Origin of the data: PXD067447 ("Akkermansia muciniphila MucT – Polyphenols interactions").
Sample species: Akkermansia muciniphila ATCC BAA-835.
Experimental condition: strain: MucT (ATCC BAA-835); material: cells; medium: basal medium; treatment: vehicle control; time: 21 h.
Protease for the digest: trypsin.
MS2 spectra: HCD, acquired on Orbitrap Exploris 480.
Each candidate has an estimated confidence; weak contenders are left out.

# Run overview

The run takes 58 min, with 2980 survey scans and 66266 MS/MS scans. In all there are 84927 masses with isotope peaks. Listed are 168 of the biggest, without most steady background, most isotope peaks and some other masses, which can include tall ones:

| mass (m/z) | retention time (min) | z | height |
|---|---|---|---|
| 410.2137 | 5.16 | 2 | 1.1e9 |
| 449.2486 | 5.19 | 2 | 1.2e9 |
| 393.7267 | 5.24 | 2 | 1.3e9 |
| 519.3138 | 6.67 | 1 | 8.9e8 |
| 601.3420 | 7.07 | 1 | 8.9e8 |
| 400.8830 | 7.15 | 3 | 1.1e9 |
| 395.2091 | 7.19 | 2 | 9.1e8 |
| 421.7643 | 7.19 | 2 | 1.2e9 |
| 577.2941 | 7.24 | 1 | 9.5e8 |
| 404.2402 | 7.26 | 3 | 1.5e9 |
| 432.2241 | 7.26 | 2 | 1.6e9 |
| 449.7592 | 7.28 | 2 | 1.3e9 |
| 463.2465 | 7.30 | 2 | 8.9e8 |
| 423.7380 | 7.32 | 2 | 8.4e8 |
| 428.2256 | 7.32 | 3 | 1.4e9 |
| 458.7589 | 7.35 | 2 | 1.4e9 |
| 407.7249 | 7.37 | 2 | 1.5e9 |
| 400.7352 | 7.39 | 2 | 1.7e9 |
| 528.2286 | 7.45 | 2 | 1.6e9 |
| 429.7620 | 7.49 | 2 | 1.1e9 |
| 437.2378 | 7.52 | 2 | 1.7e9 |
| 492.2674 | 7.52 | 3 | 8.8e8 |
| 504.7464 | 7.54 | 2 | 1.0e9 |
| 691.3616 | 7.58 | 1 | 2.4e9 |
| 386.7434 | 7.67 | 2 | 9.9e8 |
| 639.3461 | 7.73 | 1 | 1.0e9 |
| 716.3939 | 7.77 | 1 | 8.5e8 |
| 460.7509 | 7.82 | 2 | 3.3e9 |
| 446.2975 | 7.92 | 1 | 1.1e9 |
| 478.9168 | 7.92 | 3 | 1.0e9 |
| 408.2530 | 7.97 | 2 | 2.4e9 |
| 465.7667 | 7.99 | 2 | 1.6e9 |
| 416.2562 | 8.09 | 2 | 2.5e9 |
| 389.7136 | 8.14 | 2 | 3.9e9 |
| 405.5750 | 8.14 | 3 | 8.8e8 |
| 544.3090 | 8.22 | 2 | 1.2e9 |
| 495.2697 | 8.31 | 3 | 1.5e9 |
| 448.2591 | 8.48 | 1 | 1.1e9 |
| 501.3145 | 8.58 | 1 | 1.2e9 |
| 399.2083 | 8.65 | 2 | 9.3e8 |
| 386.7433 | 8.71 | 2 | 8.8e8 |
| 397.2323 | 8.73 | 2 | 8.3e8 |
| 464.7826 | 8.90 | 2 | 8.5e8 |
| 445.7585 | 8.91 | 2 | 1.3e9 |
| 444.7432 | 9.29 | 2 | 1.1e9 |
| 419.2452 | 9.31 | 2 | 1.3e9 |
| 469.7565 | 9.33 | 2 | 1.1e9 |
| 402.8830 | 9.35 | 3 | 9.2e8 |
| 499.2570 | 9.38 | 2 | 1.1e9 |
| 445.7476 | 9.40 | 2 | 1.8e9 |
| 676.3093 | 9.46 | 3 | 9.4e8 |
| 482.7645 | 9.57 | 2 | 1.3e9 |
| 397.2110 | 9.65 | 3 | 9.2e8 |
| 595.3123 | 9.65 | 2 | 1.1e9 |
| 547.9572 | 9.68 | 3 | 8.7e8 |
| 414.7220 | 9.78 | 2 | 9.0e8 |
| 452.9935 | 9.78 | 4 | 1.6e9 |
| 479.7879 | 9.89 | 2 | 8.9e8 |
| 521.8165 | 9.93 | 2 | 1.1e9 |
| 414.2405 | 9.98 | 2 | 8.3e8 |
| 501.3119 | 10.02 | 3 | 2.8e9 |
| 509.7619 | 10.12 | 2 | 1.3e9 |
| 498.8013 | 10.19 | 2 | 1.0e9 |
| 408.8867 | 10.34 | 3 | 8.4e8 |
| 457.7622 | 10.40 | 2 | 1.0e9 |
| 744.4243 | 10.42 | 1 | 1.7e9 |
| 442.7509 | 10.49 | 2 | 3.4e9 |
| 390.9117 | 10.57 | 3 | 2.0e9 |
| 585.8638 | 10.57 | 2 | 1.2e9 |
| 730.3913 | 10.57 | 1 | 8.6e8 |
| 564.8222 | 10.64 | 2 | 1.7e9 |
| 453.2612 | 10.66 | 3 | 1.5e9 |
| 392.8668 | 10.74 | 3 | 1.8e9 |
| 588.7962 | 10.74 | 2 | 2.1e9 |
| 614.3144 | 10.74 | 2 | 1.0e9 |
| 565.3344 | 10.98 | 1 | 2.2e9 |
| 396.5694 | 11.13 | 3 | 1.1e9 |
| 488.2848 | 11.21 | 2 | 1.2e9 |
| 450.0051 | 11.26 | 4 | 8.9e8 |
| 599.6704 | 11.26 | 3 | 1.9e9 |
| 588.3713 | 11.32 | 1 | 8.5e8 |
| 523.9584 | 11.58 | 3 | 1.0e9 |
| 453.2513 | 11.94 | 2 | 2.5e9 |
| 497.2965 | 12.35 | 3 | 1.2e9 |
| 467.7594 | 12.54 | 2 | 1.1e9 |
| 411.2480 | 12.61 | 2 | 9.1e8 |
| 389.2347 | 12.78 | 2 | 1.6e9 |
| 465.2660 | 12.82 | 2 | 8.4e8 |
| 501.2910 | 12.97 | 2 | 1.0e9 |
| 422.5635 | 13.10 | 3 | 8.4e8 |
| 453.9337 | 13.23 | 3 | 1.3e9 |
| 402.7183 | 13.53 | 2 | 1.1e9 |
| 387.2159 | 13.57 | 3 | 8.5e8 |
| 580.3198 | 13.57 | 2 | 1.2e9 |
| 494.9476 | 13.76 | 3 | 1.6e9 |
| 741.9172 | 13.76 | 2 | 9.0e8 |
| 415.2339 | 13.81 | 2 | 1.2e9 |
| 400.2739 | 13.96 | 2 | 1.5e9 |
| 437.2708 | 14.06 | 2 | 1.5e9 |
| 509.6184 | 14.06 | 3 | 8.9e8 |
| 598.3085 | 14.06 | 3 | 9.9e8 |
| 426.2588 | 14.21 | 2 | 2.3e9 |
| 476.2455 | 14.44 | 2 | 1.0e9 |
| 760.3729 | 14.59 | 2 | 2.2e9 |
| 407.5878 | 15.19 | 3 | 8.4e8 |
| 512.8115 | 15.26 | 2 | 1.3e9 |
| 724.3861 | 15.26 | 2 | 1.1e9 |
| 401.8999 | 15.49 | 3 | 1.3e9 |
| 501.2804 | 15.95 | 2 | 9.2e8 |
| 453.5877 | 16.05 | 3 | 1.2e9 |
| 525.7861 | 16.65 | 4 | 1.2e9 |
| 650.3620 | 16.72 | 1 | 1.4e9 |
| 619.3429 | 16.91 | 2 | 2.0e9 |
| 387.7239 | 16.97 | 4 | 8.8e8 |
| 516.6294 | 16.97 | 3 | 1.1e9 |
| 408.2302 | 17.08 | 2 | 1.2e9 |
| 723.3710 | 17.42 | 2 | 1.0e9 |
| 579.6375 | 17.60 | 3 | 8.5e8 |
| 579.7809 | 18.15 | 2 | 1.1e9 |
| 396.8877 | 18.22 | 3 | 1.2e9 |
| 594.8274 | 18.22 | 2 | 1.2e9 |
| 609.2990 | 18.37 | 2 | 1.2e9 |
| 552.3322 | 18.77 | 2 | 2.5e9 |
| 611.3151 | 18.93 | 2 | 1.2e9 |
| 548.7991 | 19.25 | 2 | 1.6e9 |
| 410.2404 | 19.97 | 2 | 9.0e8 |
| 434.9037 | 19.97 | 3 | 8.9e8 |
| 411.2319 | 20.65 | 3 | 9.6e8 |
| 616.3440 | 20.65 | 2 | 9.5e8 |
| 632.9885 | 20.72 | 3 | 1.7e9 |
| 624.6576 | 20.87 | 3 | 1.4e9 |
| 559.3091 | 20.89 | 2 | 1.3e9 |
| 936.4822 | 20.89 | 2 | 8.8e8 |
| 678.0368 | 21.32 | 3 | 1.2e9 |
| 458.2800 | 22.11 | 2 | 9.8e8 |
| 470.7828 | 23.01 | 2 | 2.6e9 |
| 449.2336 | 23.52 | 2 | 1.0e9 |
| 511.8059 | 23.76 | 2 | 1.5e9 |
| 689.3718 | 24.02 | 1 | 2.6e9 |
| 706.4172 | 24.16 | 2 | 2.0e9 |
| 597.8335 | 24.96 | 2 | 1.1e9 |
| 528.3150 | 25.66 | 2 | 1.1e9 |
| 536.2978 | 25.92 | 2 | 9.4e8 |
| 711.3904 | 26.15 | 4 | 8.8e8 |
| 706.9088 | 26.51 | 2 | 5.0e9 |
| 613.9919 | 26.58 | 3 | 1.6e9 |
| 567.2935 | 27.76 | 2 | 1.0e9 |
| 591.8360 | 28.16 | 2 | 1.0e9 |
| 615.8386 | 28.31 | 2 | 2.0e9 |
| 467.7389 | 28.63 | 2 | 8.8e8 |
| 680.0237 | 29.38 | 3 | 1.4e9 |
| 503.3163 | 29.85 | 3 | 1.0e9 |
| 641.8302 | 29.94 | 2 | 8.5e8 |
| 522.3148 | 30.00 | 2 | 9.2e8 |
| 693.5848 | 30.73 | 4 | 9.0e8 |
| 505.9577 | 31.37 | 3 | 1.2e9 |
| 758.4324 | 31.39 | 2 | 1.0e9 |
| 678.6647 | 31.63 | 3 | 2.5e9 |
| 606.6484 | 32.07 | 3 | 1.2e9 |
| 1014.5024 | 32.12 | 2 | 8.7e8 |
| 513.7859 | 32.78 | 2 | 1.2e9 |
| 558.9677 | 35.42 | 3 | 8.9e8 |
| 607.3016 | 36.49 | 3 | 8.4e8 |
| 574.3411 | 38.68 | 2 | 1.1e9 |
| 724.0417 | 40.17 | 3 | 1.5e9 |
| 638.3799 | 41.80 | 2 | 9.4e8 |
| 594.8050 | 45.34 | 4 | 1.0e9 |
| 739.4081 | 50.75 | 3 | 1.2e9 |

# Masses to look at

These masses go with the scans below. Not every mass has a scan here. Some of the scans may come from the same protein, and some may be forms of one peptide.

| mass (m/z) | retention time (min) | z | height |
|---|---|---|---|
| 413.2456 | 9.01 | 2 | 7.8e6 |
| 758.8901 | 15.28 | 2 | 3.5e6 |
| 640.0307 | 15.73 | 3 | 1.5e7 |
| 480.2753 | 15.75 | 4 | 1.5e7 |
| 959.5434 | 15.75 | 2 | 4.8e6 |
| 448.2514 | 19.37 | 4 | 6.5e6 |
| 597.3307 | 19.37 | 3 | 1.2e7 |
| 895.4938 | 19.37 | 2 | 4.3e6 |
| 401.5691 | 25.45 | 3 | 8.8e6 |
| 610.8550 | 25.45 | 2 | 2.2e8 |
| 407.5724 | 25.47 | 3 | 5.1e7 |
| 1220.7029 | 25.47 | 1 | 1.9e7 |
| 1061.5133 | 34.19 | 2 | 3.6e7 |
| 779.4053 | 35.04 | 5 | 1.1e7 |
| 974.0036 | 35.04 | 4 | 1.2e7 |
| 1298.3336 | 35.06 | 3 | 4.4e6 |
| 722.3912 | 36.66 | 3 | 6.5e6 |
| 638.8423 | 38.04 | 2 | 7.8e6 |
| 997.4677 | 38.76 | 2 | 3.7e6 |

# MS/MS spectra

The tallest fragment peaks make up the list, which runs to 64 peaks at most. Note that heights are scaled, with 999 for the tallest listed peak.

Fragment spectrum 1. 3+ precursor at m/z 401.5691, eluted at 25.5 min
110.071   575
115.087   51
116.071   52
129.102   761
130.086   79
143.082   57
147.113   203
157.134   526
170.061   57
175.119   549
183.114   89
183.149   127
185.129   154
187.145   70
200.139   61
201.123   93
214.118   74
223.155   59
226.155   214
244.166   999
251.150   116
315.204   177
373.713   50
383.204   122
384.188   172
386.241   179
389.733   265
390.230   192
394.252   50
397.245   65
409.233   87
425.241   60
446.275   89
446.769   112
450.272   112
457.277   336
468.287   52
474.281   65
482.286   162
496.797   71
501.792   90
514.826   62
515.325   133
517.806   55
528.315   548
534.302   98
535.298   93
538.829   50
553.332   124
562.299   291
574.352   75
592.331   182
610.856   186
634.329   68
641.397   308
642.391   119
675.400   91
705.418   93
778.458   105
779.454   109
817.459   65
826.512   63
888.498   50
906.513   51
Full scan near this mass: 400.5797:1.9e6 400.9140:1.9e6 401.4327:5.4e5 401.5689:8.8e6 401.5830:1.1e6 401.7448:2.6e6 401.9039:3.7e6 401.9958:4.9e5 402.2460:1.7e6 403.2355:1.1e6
Assignments:
147.113 → y1
244.166 → y2
315.204 → y3
386.241 → y4
457.277 → y5
528.315 → y6
641.397 → y7
778.458 → y8
389.733 → y8 2+
446.275 → y9 2+
496.797 → y10 2+
425.241 → b4
562.299 → b5
373.713 → b7 2+
817.459 → b8
409.233 → b8 2+
888.498 → b9
129.102 → y1-H2O
130.086 → y1-NH3
226.155 → y2-H2O
183.114 → a2
397.245 → a4
534.302 → a5
115.087 → int(AA-CO)
143.082 → int(AA)
157.134 → int(IA-CO)
185.129 → int(IA)
214.118 → int(AAA)
223.155 → int(LH-CO)
251.150 → int(LH)
110.071 → immonium H
Putative IDs: {"D(-18.01)LTLHIAAAAPK": "75%", "DLT(-18.01)LHIAAAAPK": "15%"}
Source protein: Elongation factor Ts (tsf, B2UPX5)

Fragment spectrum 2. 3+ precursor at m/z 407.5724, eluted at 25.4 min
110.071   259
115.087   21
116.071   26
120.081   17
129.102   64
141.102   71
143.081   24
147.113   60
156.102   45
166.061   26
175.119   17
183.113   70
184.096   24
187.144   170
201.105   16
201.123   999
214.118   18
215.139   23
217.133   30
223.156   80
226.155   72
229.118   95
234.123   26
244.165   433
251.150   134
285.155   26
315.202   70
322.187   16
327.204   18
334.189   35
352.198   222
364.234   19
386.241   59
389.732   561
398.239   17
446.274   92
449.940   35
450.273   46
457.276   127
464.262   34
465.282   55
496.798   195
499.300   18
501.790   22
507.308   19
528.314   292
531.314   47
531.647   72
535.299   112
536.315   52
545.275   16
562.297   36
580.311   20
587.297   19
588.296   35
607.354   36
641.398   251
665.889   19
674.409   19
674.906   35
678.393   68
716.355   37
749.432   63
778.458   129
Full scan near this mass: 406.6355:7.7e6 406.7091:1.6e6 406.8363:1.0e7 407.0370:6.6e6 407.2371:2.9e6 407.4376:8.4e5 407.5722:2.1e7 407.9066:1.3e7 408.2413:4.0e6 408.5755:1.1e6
Assignments:
147.113 → y1
244.165 → y2
315.202 → y3
386.241 → y4
457.276 → y5
528.314 → y6
641.398 → y7
778.458 → y8
389.732 → y8 2+
446.274 → y9 2+
496.798 → y10 2+
229.118 → b2
580.311 → b5
129.102 → y1-H2O
226.155 → y2-H2O
562.297 → b5-H2O
201.123 → a2
115.087 → int(AA-CO)
143.081 → int(AA)
187.144 → int(LT-CO)
214.118 → int(AAA)
215.139 → int(LT)
223.156 → int(LH-CO)
251.150 → int(LH)
285.155 → int(AAAA)
322.187 → int(HIA)
327.204 → int(IAAA)
334.189 → int(TLH-H2O)
352.198 → int(TLH)
364.234 → int(LHI)
465.282 → int(LTLH)
110.071 → immonium H
Putative IDs: {"DLTLHIAAAAPK": "99%"}
Source protein: Elongation factor Ts (tsf, B2UPX5)

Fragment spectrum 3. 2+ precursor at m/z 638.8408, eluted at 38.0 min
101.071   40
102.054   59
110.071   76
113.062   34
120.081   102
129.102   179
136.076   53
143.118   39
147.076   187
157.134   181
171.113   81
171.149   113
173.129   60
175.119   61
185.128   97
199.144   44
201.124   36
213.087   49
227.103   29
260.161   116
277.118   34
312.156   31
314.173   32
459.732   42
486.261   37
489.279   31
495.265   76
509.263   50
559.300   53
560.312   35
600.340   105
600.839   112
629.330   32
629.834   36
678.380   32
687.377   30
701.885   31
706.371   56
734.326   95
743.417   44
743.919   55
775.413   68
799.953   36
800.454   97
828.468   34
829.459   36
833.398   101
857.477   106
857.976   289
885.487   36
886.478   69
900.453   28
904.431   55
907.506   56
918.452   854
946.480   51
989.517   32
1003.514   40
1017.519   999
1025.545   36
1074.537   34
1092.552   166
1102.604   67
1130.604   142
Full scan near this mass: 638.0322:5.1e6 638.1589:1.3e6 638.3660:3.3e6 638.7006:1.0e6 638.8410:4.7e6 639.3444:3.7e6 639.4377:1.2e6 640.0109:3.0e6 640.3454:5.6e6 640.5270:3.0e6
Assignments:
147.076 → y2
260.161 → y3
1092.552 → y10
185.128 → b2
559.300 → b5
706.371 → b6
918.452 → b8
459.732 → b8 2+
1017.519 → b9
509.263 → b9 2+
1130.604 → b10
1074.537 → y10-H2O
157.134 → a2
678.380 → a6
1102.604 → a10
629.834 → p-H2O 2+
143.118 → int(IG-CO)
171.113 → int(IG)
173.129 → int(LS-CO)
201.124 → int(LS)
213.087 → int(PD)
312.156 → int(PDV)
120.081 → immonium F
Putative IDs: {"ALSMRFPDVIGA": "99%"}
Source protein: Thymidylate kinase (tmk, B2UN87)

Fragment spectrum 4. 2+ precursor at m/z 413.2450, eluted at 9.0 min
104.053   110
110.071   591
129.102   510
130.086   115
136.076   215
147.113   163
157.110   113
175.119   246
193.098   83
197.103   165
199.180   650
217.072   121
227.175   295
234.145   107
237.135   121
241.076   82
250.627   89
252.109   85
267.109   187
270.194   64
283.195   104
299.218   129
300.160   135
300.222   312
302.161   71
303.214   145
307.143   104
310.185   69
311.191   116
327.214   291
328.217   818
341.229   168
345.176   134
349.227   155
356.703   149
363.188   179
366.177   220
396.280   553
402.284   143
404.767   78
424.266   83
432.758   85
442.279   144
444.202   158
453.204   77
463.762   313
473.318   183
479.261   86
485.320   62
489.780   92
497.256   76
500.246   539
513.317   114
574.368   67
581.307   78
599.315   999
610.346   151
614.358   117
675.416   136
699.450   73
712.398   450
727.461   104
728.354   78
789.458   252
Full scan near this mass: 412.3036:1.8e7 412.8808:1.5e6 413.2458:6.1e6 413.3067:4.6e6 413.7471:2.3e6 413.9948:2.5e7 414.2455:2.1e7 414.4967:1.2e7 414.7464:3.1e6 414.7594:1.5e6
Assignments:
147.113 → y1
234.145 → y2
363.188 → y3
500.246 → y4
250.627 → y4 2+
599.315 → y5
300.160 → y5 2+
712.398 → y6
356.703 → y6 2+
227.175 → b2
129.102 → y1-H2O
130.086 → y1-NH3
345.176 → y3-H2O
581.307 → y5-H2O
199.180 → a2
366.177 → int(VHE)
479.261 → int(LVHE)
110.071 → immonium H
Putative IDs: {"LLVHESK": "99%"}
Source protein: Histone family protein DNA-binding protein (Amuc_0854, B2UQF2)
Further peaks fit a co-eluting peptide: RLATATIHNTTAVKR (4+, m/z 413.99): y1 175.119, b2 270.194, y2 303.214, b3 341.229, y3 402.284, b4 442.279, y4 473.318, b5 513.317, y5 574.368, b6 614.358, y6 675.416, y7 789.458

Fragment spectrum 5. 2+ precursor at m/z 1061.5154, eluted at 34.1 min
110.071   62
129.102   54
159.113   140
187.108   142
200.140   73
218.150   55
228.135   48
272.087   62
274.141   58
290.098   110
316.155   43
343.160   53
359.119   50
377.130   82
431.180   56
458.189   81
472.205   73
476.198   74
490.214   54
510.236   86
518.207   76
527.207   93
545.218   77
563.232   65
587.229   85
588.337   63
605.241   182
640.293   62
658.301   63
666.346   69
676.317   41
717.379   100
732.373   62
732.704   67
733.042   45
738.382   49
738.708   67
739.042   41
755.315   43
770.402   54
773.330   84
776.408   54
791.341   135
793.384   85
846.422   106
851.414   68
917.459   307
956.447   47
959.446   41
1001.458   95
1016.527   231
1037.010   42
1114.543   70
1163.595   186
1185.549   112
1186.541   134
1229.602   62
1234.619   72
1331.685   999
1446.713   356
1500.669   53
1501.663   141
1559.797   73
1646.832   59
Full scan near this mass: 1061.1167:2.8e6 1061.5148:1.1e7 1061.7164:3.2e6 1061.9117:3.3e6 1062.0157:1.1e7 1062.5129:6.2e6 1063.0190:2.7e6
Assignments:
218.150 → y2
588.337 → y5
717.379 → y6
846.422 → y7
917.459 → y8
1016.527 → y9
1163.595 → y10
1331.685 → y12
666.346 → y12 2+
1446.713 → y13
1559.797 → y14
1646.832 → y15
187.108 → b2
274.141 → b3
476.198 → b5
563.232 → b6
676.317 → b7
791.341 → b8
129.102 → y1-H2O
200.140 → y2-H2O
343.160 → b4-H2O
458.189 → b5-H2O
545.218 → b6-H2O
658.301 → b7-H2O
773.330 → b8-H2O
159.113 → a2
272.087 → int(SSD-H2O)
290.098 → int(SSD)
377.130 → int(SSDS)
431.180 → int(DSLD)
Putative IDs: {"SVSSDSLDPAFVAEEQEIAK": "99%"}
Source protein: Elongation factor Ts (tsf, B2UPX5)

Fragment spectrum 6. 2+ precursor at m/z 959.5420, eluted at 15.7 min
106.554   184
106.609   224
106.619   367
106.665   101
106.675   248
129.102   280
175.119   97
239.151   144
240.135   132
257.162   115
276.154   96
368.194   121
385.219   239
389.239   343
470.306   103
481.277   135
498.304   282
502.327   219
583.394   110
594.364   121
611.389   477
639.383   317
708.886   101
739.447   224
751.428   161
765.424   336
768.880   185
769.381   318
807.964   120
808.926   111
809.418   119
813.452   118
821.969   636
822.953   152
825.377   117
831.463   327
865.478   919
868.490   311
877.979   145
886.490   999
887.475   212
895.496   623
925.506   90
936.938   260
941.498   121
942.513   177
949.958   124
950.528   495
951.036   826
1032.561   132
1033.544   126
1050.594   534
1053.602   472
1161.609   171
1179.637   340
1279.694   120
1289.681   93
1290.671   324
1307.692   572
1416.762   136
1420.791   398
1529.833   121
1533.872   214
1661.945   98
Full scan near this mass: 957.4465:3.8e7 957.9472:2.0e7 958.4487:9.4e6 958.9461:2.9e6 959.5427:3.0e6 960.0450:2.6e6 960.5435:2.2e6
Assignments:
276.154 → y2
389.239 → y3
502.327 → y4
639.383 → y5
865.478 → y7
1050.594 → y9
1179.637 → y10
1307.692 → y11
1420.791 → y12
1533.872 → y13
1661.945 → y14
831.463 → y14 2+
895.496 → y15 2+
257.162 → b2
385.219 → b3
498.304 → b4
611.389 → b5
739.447 → b6
868.490 → b7
925.506 → b8
1053.602 → b9
1279.694 → b11
1416.762 → b12
708.886 → b12 2+
1529.833 → b13
765.424 → b13 2+
821.969 → b14 2+
886.490 → b15 2+
129.102 → y1-H2O
1289.681 → y11-H2O
1290.671 → y11-NH3
822.953 → y14-NH3 2+
239.151 → b2-H2O
240.135 → b2-NH3
368.194 → b3-NH3
481.277 → b4-NH3
594.364 → b5-NH3
813.452 → b14-NH3 2+
877.979 → b15-NH3 2+
470.306 → a4
583.394 → a5
950.528 → p-H2O 2+
951.036 → p-NH3 2+
Putative IDs: {"KQQLIQEGKPEHLLEK": "99%"}
Source protein: Elongation factor Ts (tsf, B2UPX5)

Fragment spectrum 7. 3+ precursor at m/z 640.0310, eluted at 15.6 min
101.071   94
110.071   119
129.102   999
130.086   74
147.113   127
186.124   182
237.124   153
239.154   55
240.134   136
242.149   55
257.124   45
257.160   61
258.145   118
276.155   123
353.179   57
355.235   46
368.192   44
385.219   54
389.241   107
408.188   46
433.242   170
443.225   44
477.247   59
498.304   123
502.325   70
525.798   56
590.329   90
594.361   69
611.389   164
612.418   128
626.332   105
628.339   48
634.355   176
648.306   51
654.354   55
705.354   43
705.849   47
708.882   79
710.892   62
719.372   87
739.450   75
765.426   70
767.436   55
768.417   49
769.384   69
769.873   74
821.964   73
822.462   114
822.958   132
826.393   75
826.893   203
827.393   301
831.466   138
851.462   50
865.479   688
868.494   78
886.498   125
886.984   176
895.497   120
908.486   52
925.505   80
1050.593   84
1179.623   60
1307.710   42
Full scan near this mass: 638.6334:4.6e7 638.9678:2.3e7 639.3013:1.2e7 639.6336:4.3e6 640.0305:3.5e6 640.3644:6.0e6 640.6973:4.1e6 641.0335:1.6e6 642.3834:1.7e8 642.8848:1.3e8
The same neutral mass as scan 6, in a different charge state and at about the same time. Shared peaks include that scan's y3, y4, y7, y9, y10, y11, y14 2+ and y15 2+.
Assignments:
147.113 → y1
276.155 → y2
389.241 → y3
502.325 → y4
768.417 → y6
865.479 → y7
433.242 → y7 2+
1050.593 → y9
525.798 → y9 2+
1179.623 → y10
590.329 → y10 2+
1307.710 → y11
654.354 → y11 2+
710.892 → y12 2+
767.436 → y13 2+
831.466 → y14 2+
895.497 → y15 2+
257.160 → b2
385.219 → b3
498.304 → b4
611.389 → b5
739.450 → b6
868.494 → b7
925.505 → b8
708.882 → b12 2+
765.426 → b13 2+
821.964 → b14 2+
886.498 → b15 2+
129.102 → y1-H2O
130.086 → y1-NH3
258.145 → y2-H2O
822.462 → y14-H2O 2+
822.958 → y14-NH3 2+
886.984 → y15-NH3 2+
239.154 → b2-H2O
240.134 → b2-NH3
368.192 → b3-NH3
594.361 → b5-NH3
851.462 → b7-NH3
908.486 → b8-NH3
634.355 → p-NH3 3+
186.124 → int(GK)
242.149 → int(QL)
257.124 → int(QQ)
355.235 → int(QLI)
443.225 → int(QEGK)
477.247 → int(PEHL)
719.372 → int(PEHLLE)
101.071 → immonium Q
110.071 → immonium H
Putative IDs: {"KQQLIQEGKPEHLLEK": "99%"}
Source protein: Elongation factor Ts (tsf, B2UPX5)

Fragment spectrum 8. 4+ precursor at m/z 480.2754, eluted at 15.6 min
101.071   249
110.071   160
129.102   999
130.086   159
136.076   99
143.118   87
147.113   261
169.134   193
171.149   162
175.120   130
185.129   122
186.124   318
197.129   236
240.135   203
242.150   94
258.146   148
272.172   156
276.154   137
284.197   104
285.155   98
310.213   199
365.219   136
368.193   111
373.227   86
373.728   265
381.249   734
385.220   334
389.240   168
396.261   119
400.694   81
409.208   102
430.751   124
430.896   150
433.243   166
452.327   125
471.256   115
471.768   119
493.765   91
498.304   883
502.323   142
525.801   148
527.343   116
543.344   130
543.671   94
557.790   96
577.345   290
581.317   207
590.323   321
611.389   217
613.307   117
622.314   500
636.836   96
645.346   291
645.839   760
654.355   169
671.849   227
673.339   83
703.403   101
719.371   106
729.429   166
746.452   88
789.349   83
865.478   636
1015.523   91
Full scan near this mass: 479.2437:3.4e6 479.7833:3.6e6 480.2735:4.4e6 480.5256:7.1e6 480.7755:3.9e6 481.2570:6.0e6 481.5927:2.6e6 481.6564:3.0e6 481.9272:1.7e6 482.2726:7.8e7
Same neutral mass as scan 7, in a different charge state and at about the same time. The peaks in common include that scan's y2, y3, y4, y7, y7 2+, y9 2+, y10 2+ and y11 2+.
Assignments:
147.113 → y1
276.154 → y2
389.240 → y3
502.323 → y4
865.478 → y7
433.243 → y7 2+
525.801 → y9 2+
590.323 → y10 2+
654.355 → y11 2+
385.220 → b3
498.304 → b4
611.389 → b5
129.102 → y1-H2O
130.086 → y1-NH3
258.146 → y2-H2O
581.317 → y10-H2O 2+
645.346 → y11-H2O 2+
645.839 → y11-NH3 2+
240.135 → b2-NH3
368.193 → b3-NH3
186.124 → int(GK)
242.150 → int(QL)
719.371 → int(PEHLLE)
101.071 → immonium Q
110.071 → immonium H
Putative IDs: {"KQQLIQEGKPEHLLEK": "99%"}
Source protein: Elongation factor Ts (tsf, B2UPX5)

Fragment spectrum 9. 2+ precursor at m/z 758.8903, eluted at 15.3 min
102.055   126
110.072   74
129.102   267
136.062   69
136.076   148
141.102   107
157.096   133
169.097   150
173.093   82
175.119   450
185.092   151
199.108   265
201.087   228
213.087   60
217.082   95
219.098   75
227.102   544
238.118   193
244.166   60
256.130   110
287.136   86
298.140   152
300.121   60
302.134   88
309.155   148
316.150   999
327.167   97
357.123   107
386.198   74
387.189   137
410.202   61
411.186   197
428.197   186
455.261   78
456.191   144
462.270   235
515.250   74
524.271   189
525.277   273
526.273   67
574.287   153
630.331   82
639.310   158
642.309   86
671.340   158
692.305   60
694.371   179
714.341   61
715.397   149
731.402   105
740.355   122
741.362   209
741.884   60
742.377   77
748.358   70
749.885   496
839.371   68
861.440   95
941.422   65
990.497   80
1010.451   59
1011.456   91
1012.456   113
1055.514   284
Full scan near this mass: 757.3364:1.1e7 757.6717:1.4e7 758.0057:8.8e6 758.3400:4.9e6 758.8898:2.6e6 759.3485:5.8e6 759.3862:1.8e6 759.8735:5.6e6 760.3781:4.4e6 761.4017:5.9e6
Assignments:
175.119 → y1
462.270 → y4
748.358 → y7
861.440 → y8
990.497 → y9
694.371 → y12 2+
1055.514 → b9
639.310 → b5-NH3
102.055 → a1
749.885 → p-H2O 2+
Putative IDs: {"ELQRELGNDVTSR": "99%"}
Source protein: Histone family protein DNA-binding protein (Amuc_0854, B2UQF2)
Further peaks fit a co-eluting peptide: YSNKSEETASETAETPASAPEA (3+, m/z 757.34): y2 219.098, y3 316.150, y4 387.189, y7 642.309, b9 1010.451

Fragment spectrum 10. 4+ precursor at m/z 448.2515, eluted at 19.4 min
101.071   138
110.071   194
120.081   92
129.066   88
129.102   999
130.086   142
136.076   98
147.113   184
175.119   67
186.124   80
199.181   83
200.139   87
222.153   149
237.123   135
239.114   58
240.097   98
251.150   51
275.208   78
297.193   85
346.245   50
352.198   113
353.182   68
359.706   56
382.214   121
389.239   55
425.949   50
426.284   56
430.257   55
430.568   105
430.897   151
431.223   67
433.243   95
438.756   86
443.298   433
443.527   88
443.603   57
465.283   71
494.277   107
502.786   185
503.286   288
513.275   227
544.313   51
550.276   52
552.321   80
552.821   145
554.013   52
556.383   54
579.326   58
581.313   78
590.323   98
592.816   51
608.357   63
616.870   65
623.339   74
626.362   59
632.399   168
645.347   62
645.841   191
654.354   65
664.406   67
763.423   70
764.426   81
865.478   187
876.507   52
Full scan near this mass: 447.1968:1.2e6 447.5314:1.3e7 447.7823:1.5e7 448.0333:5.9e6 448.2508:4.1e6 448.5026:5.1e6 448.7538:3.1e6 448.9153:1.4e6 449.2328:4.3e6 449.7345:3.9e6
Against scan 7, this peptide measures about 128.09 Da lighter. Recurring here: that scan's y1, y3, y7, y7 2+, y10 2+ and y11 2+.
Assignments:
147.113 → y1
389.239 → y3
865.478 → y7
433.243 → y7 2+
590.323 → y10 2+
654.354 → y11 2+
129.102 → y1-H2O
130.086 → y1-NH3
581.313 → y10-H2O 2+
645.347 → y11-H2O 2+
645.841 → y11-NH3 2+
239.114 → b2-H2O
240.097 → b2-NH3
352.198 → b3-H2O
353.182 → b3-NH3
465.283 → b4-H2O
101.071 → a1
110.071 → immonium H
Putative IDs: {"QQLIQEGKPEHLLEK": "90%"}
Source protein: Elongation factor Ts (tsf, B2UPX5)
Further peaks fit a co-eluting peptide: QLRDIHIQVKLPAKK (4+, m/z 447.53): y2 275.208, y3 346.245, y4 443.298, b4 513.275, y5 556.383, b5 626.362, b6 763.423, b7 876.507

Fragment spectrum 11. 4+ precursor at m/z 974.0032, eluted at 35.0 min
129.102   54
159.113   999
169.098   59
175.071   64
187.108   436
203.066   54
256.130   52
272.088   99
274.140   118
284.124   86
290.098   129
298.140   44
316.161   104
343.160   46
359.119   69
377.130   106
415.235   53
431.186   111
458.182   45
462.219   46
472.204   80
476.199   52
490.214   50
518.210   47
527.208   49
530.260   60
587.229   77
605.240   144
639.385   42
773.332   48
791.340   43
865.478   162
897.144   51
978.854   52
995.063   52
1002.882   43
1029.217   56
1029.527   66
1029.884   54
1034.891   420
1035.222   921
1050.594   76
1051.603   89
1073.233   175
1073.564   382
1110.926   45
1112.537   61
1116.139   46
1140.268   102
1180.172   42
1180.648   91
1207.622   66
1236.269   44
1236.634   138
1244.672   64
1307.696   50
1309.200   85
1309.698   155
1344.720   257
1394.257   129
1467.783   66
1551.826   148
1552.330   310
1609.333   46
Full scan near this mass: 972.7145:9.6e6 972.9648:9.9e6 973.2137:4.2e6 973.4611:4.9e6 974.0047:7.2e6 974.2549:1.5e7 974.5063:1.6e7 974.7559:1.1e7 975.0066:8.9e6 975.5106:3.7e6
Relative to scan 5, the neutral mass is about 1770.97 Da heavier. Shared peaks include that scan's b2, b3, b5 and b8. Moved by the same mass, divided by the ion's charge: scan 5's y12 2+ to 1551.826 (y27 2+ here).
Assignments:
639.385 → y5
865.478 → y7
1050.594 → y9
1307.696 → y11
995.063 → y17 2+
1051.603 → y18 2+
1116.139 → y19 2+
1244.672 → y21 2+
1309.200 → y22 2+
1344.720 → y23 2+
1394.257 → y24 2+
1467.783 → y25 2+
978.854 → y25 3+
1551.826 → y27 2+
1034.891 → y27 3+
1609.333 → y28 2+
1073.233 → y28 3+
1110.926 → y29 3+
187.108 → b2
274.140 → b3
476.199 → b5
791.340 → b8
129.102 → y1-H2O
169.098 → b2-H2O
256.130 → b3-H2O
343.160 → b4-H2O
458.182 → b5-H2O
773.332 → b8-H2O
159.113 → a2
175.071 → int(SS)
203.066 → int(SD)
272.088 → int(SSD-H2O)
284.124 → int(DPA)
290.098 → int(SSD)
377.130 → int(SSDS)
415.235 → int(PAFV)
1035.222 → y27 3+ isotope
1073.564 → y28 3+ isotope
1309.698 → y22 2+ isotope
1552.330 → y27 2+ isotope
Putative IDs: {"SVSSDSLDPAFVAEEQEIAKQQLIQEGKPEHLLEK": "99%"}
Source protein: Elongation factor Ts (tsf, B2UPX5)

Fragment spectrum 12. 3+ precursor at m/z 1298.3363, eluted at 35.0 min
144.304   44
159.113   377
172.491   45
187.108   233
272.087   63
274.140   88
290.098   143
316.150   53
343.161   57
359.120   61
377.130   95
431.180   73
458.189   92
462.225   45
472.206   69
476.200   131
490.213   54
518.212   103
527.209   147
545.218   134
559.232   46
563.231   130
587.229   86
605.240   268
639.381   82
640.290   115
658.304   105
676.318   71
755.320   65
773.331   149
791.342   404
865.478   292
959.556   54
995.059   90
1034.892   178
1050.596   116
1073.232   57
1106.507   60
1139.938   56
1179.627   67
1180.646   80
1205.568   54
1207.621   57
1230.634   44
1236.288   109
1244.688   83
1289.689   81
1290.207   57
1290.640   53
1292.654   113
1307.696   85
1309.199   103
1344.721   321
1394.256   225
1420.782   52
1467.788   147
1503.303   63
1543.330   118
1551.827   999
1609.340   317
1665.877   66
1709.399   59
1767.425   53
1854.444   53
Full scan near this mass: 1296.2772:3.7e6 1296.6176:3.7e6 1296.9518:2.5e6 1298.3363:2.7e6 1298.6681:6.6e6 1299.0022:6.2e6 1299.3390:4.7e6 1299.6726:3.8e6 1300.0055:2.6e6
The same neutral mass as scan 11, in a different charge state and at about the same time. The peaks in common include scan 11's y11, y17 2+, y22 2+, y23 2+, y24 2+, y25 2+, y27 2+ and y28 2+.
Assignments:
639.381 → y5
865.478 → y7
1050.596 → y9
1179.627 → y10
1307.696 → y11
1420.782 → y12
995.059 → y17 2+
1309.199 → y22 2+
1344.721 → y23 2+
1394.256 → y24 2+
1467.788 → y25 2+
1503.303 → y26 2+
1551.827 → y27 2+
1609.340 → y28 2+
1665.877 → y29 2+
1709.399 → y30 2+
187.108 → b2
274.140 → b3
476.200 → b5
563.231 → b6
676.318 → b7
791.342 → b8
1106.507 → b11
1205.568 → b12
1289.689 → y11-H2O
343.161 → b4-H2O
458.189 → b5-H2O
545.218 → b6-H2O
658.304 → b7-H2O
773.331 → b8-H2O
159.113 → a2
1292.654 → p-NH3 3+
272.087 → int(SSD-H2O)
290.098 → int(SSD)
316.150 → int(DSL)
377.130 → int(SSDS)
431.180 → int(DSLD)
Putative IDs: {"SVSSDSLDPAFVAEEQEIAKQQLIQEGKPEHLLEK": "99%"}
Source protein: Elongation factor Ts (tsf, B2UPX5)

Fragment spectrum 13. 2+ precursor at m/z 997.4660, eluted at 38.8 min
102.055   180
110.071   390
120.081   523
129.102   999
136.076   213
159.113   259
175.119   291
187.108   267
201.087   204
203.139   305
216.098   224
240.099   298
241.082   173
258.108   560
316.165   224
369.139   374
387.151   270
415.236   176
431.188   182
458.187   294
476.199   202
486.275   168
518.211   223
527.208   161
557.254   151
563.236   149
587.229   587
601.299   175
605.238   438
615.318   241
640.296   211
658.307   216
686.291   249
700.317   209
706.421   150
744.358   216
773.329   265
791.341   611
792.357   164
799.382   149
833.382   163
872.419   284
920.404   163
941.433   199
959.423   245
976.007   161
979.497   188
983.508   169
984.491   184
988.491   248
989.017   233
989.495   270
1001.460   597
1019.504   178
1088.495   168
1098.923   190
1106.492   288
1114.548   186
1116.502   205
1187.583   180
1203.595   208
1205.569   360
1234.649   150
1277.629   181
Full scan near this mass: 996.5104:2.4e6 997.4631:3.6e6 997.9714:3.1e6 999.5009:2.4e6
Relative to scan 5, the neutral mass is about 128.10 Da lighter. The peaks in common include that scan's b2, b5, b6 and b8. Moved by the same mass: that scan's y12 to 1203.595 (y11 here).
Assignments:
203.139 → y2
1203.595 → y11
187.108 → b2
476.199 → b5
563.236 → b6
791.341 → b8
959.423 → b10
1106.492 → b11
1205.569 → b12
700.317 → y6-H2O
458.187 → b5-H2O
658.307 → b7-H2O
773.329 → b8-H2O
941.433 → b10-H2O
1088.495 → b11-H2O
159.113 → a2
316.165 → int(PAF)
369.139 → int(EEQ-H2O)
387.151 → int(EEQ)
415.236 → int(PAFV)
486.275 → int(PAFVA)
615.318 → int(PAFVAE)
102.055 → immonium E
120.081 → immonium F
Putative IDs: {"SVSSDSLDPAFVAEEQEIA": "90%"}
Source protein: Elongation factor Ts (tsf, B2UPX5)

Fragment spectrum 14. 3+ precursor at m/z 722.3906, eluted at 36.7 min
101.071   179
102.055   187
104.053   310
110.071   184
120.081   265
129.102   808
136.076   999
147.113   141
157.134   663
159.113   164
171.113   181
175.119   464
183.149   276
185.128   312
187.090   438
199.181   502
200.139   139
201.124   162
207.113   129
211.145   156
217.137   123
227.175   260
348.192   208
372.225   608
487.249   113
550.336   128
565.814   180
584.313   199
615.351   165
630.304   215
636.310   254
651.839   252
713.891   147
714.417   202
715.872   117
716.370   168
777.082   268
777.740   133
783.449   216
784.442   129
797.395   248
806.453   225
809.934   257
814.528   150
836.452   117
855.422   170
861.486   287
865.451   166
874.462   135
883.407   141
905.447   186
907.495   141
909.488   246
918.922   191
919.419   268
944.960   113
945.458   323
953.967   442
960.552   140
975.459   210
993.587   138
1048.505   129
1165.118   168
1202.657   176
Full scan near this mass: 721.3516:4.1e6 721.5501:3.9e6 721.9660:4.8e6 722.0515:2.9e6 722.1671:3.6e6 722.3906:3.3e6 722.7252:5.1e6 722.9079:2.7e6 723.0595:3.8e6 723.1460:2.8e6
Assignments:
147.113 → y1
372.225 → y4
487.249 → y5
615.351 → y6
714.417 → y7
861.486 → y8
960.552 → y9
1202.657 → y11
809.934 → y15 2+
909.488 → y17 2+
185.128 → b2
348.192 → b3
129.102 → y1-H2O
865.451 → y16-NH3 2+
157.134 → a2
101.071 → immonium Q
120.081 → immonium F
136.076 → immonium Y
Putative IDs: {"ALYAQSCLLNQVFVKDPAGK": "99%"}
Source protein: Elongation factor Ts (tsf, B2UPX5)

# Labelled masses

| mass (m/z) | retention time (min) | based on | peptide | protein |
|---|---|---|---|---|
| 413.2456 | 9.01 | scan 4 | LLVHESK | Histone family protein DNA-binding protein (B2UQF2) |
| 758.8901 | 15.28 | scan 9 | ELQRELGNDVTSR | Histone family protein DNA-binding protein (B2UQF2) |
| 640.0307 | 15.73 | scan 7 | KQQLIQEGKPEHLLEK | tsf |
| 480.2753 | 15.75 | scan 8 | KQQLIQEGKPEHLLEK | tsf |
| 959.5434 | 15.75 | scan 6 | KQQLIQEGKPEHLLEK | tsf |
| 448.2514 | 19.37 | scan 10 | QQLIQEGKPEHLLEK | tsf |
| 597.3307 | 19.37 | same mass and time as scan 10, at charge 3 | QQLIQEGKPEHLLEK | tsf |
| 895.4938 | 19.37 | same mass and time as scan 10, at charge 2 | QQLIQEGKPEHLLEK | tsf |
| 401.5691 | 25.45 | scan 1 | D(-18.01)LTLHIAAAAPK (site uncertain) | tsf |
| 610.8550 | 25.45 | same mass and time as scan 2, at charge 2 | DLTLHIAAAAPK | tsf |
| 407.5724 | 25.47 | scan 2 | DLTLHIAAAAPK | tsf |
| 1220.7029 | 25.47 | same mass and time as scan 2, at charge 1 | DLTLHIAAAAPK | tsf |
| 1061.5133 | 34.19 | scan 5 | SVSSDSLDPAFVAEEQEIAK | tsf |
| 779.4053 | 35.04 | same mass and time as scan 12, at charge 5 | SVSSDSLDPAFVAEEQEIAKQQLIQEGKPEHLLEK | tsf |
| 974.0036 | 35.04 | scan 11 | SVSSDSLDPAFVAEEQEIAKQQLIQEGKPEHLLEK | tsf |
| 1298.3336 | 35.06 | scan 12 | SVSSDSLDPAFVAEEQEIAKQQLIQEGKPEHLLEK | tsf |
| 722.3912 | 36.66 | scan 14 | ALYAQSCLLNQVFVKDPAGK | tsf |
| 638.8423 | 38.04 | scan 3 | ALSMRFPDVIGA | tmk |
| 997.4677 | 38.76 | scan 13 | SVSSDSLDPAFVAEEQEIA | tsf |

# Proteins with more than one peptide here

- Scans 1, 2, 5, 6, 7, 8, 10, 11, 12, 13 and 14: 7 peptides of Elongation factor Ts (tsf, B2UPX5). These scans cover residues 189-235 and 243-262 of its 292 residues.
- Scans 4 and 9: 2 peptides of Histone family protein DNA-binding protein (Amuc_0854, B2UQF2). These scans cover residues 9-21 and 71-77 of its 90 residues.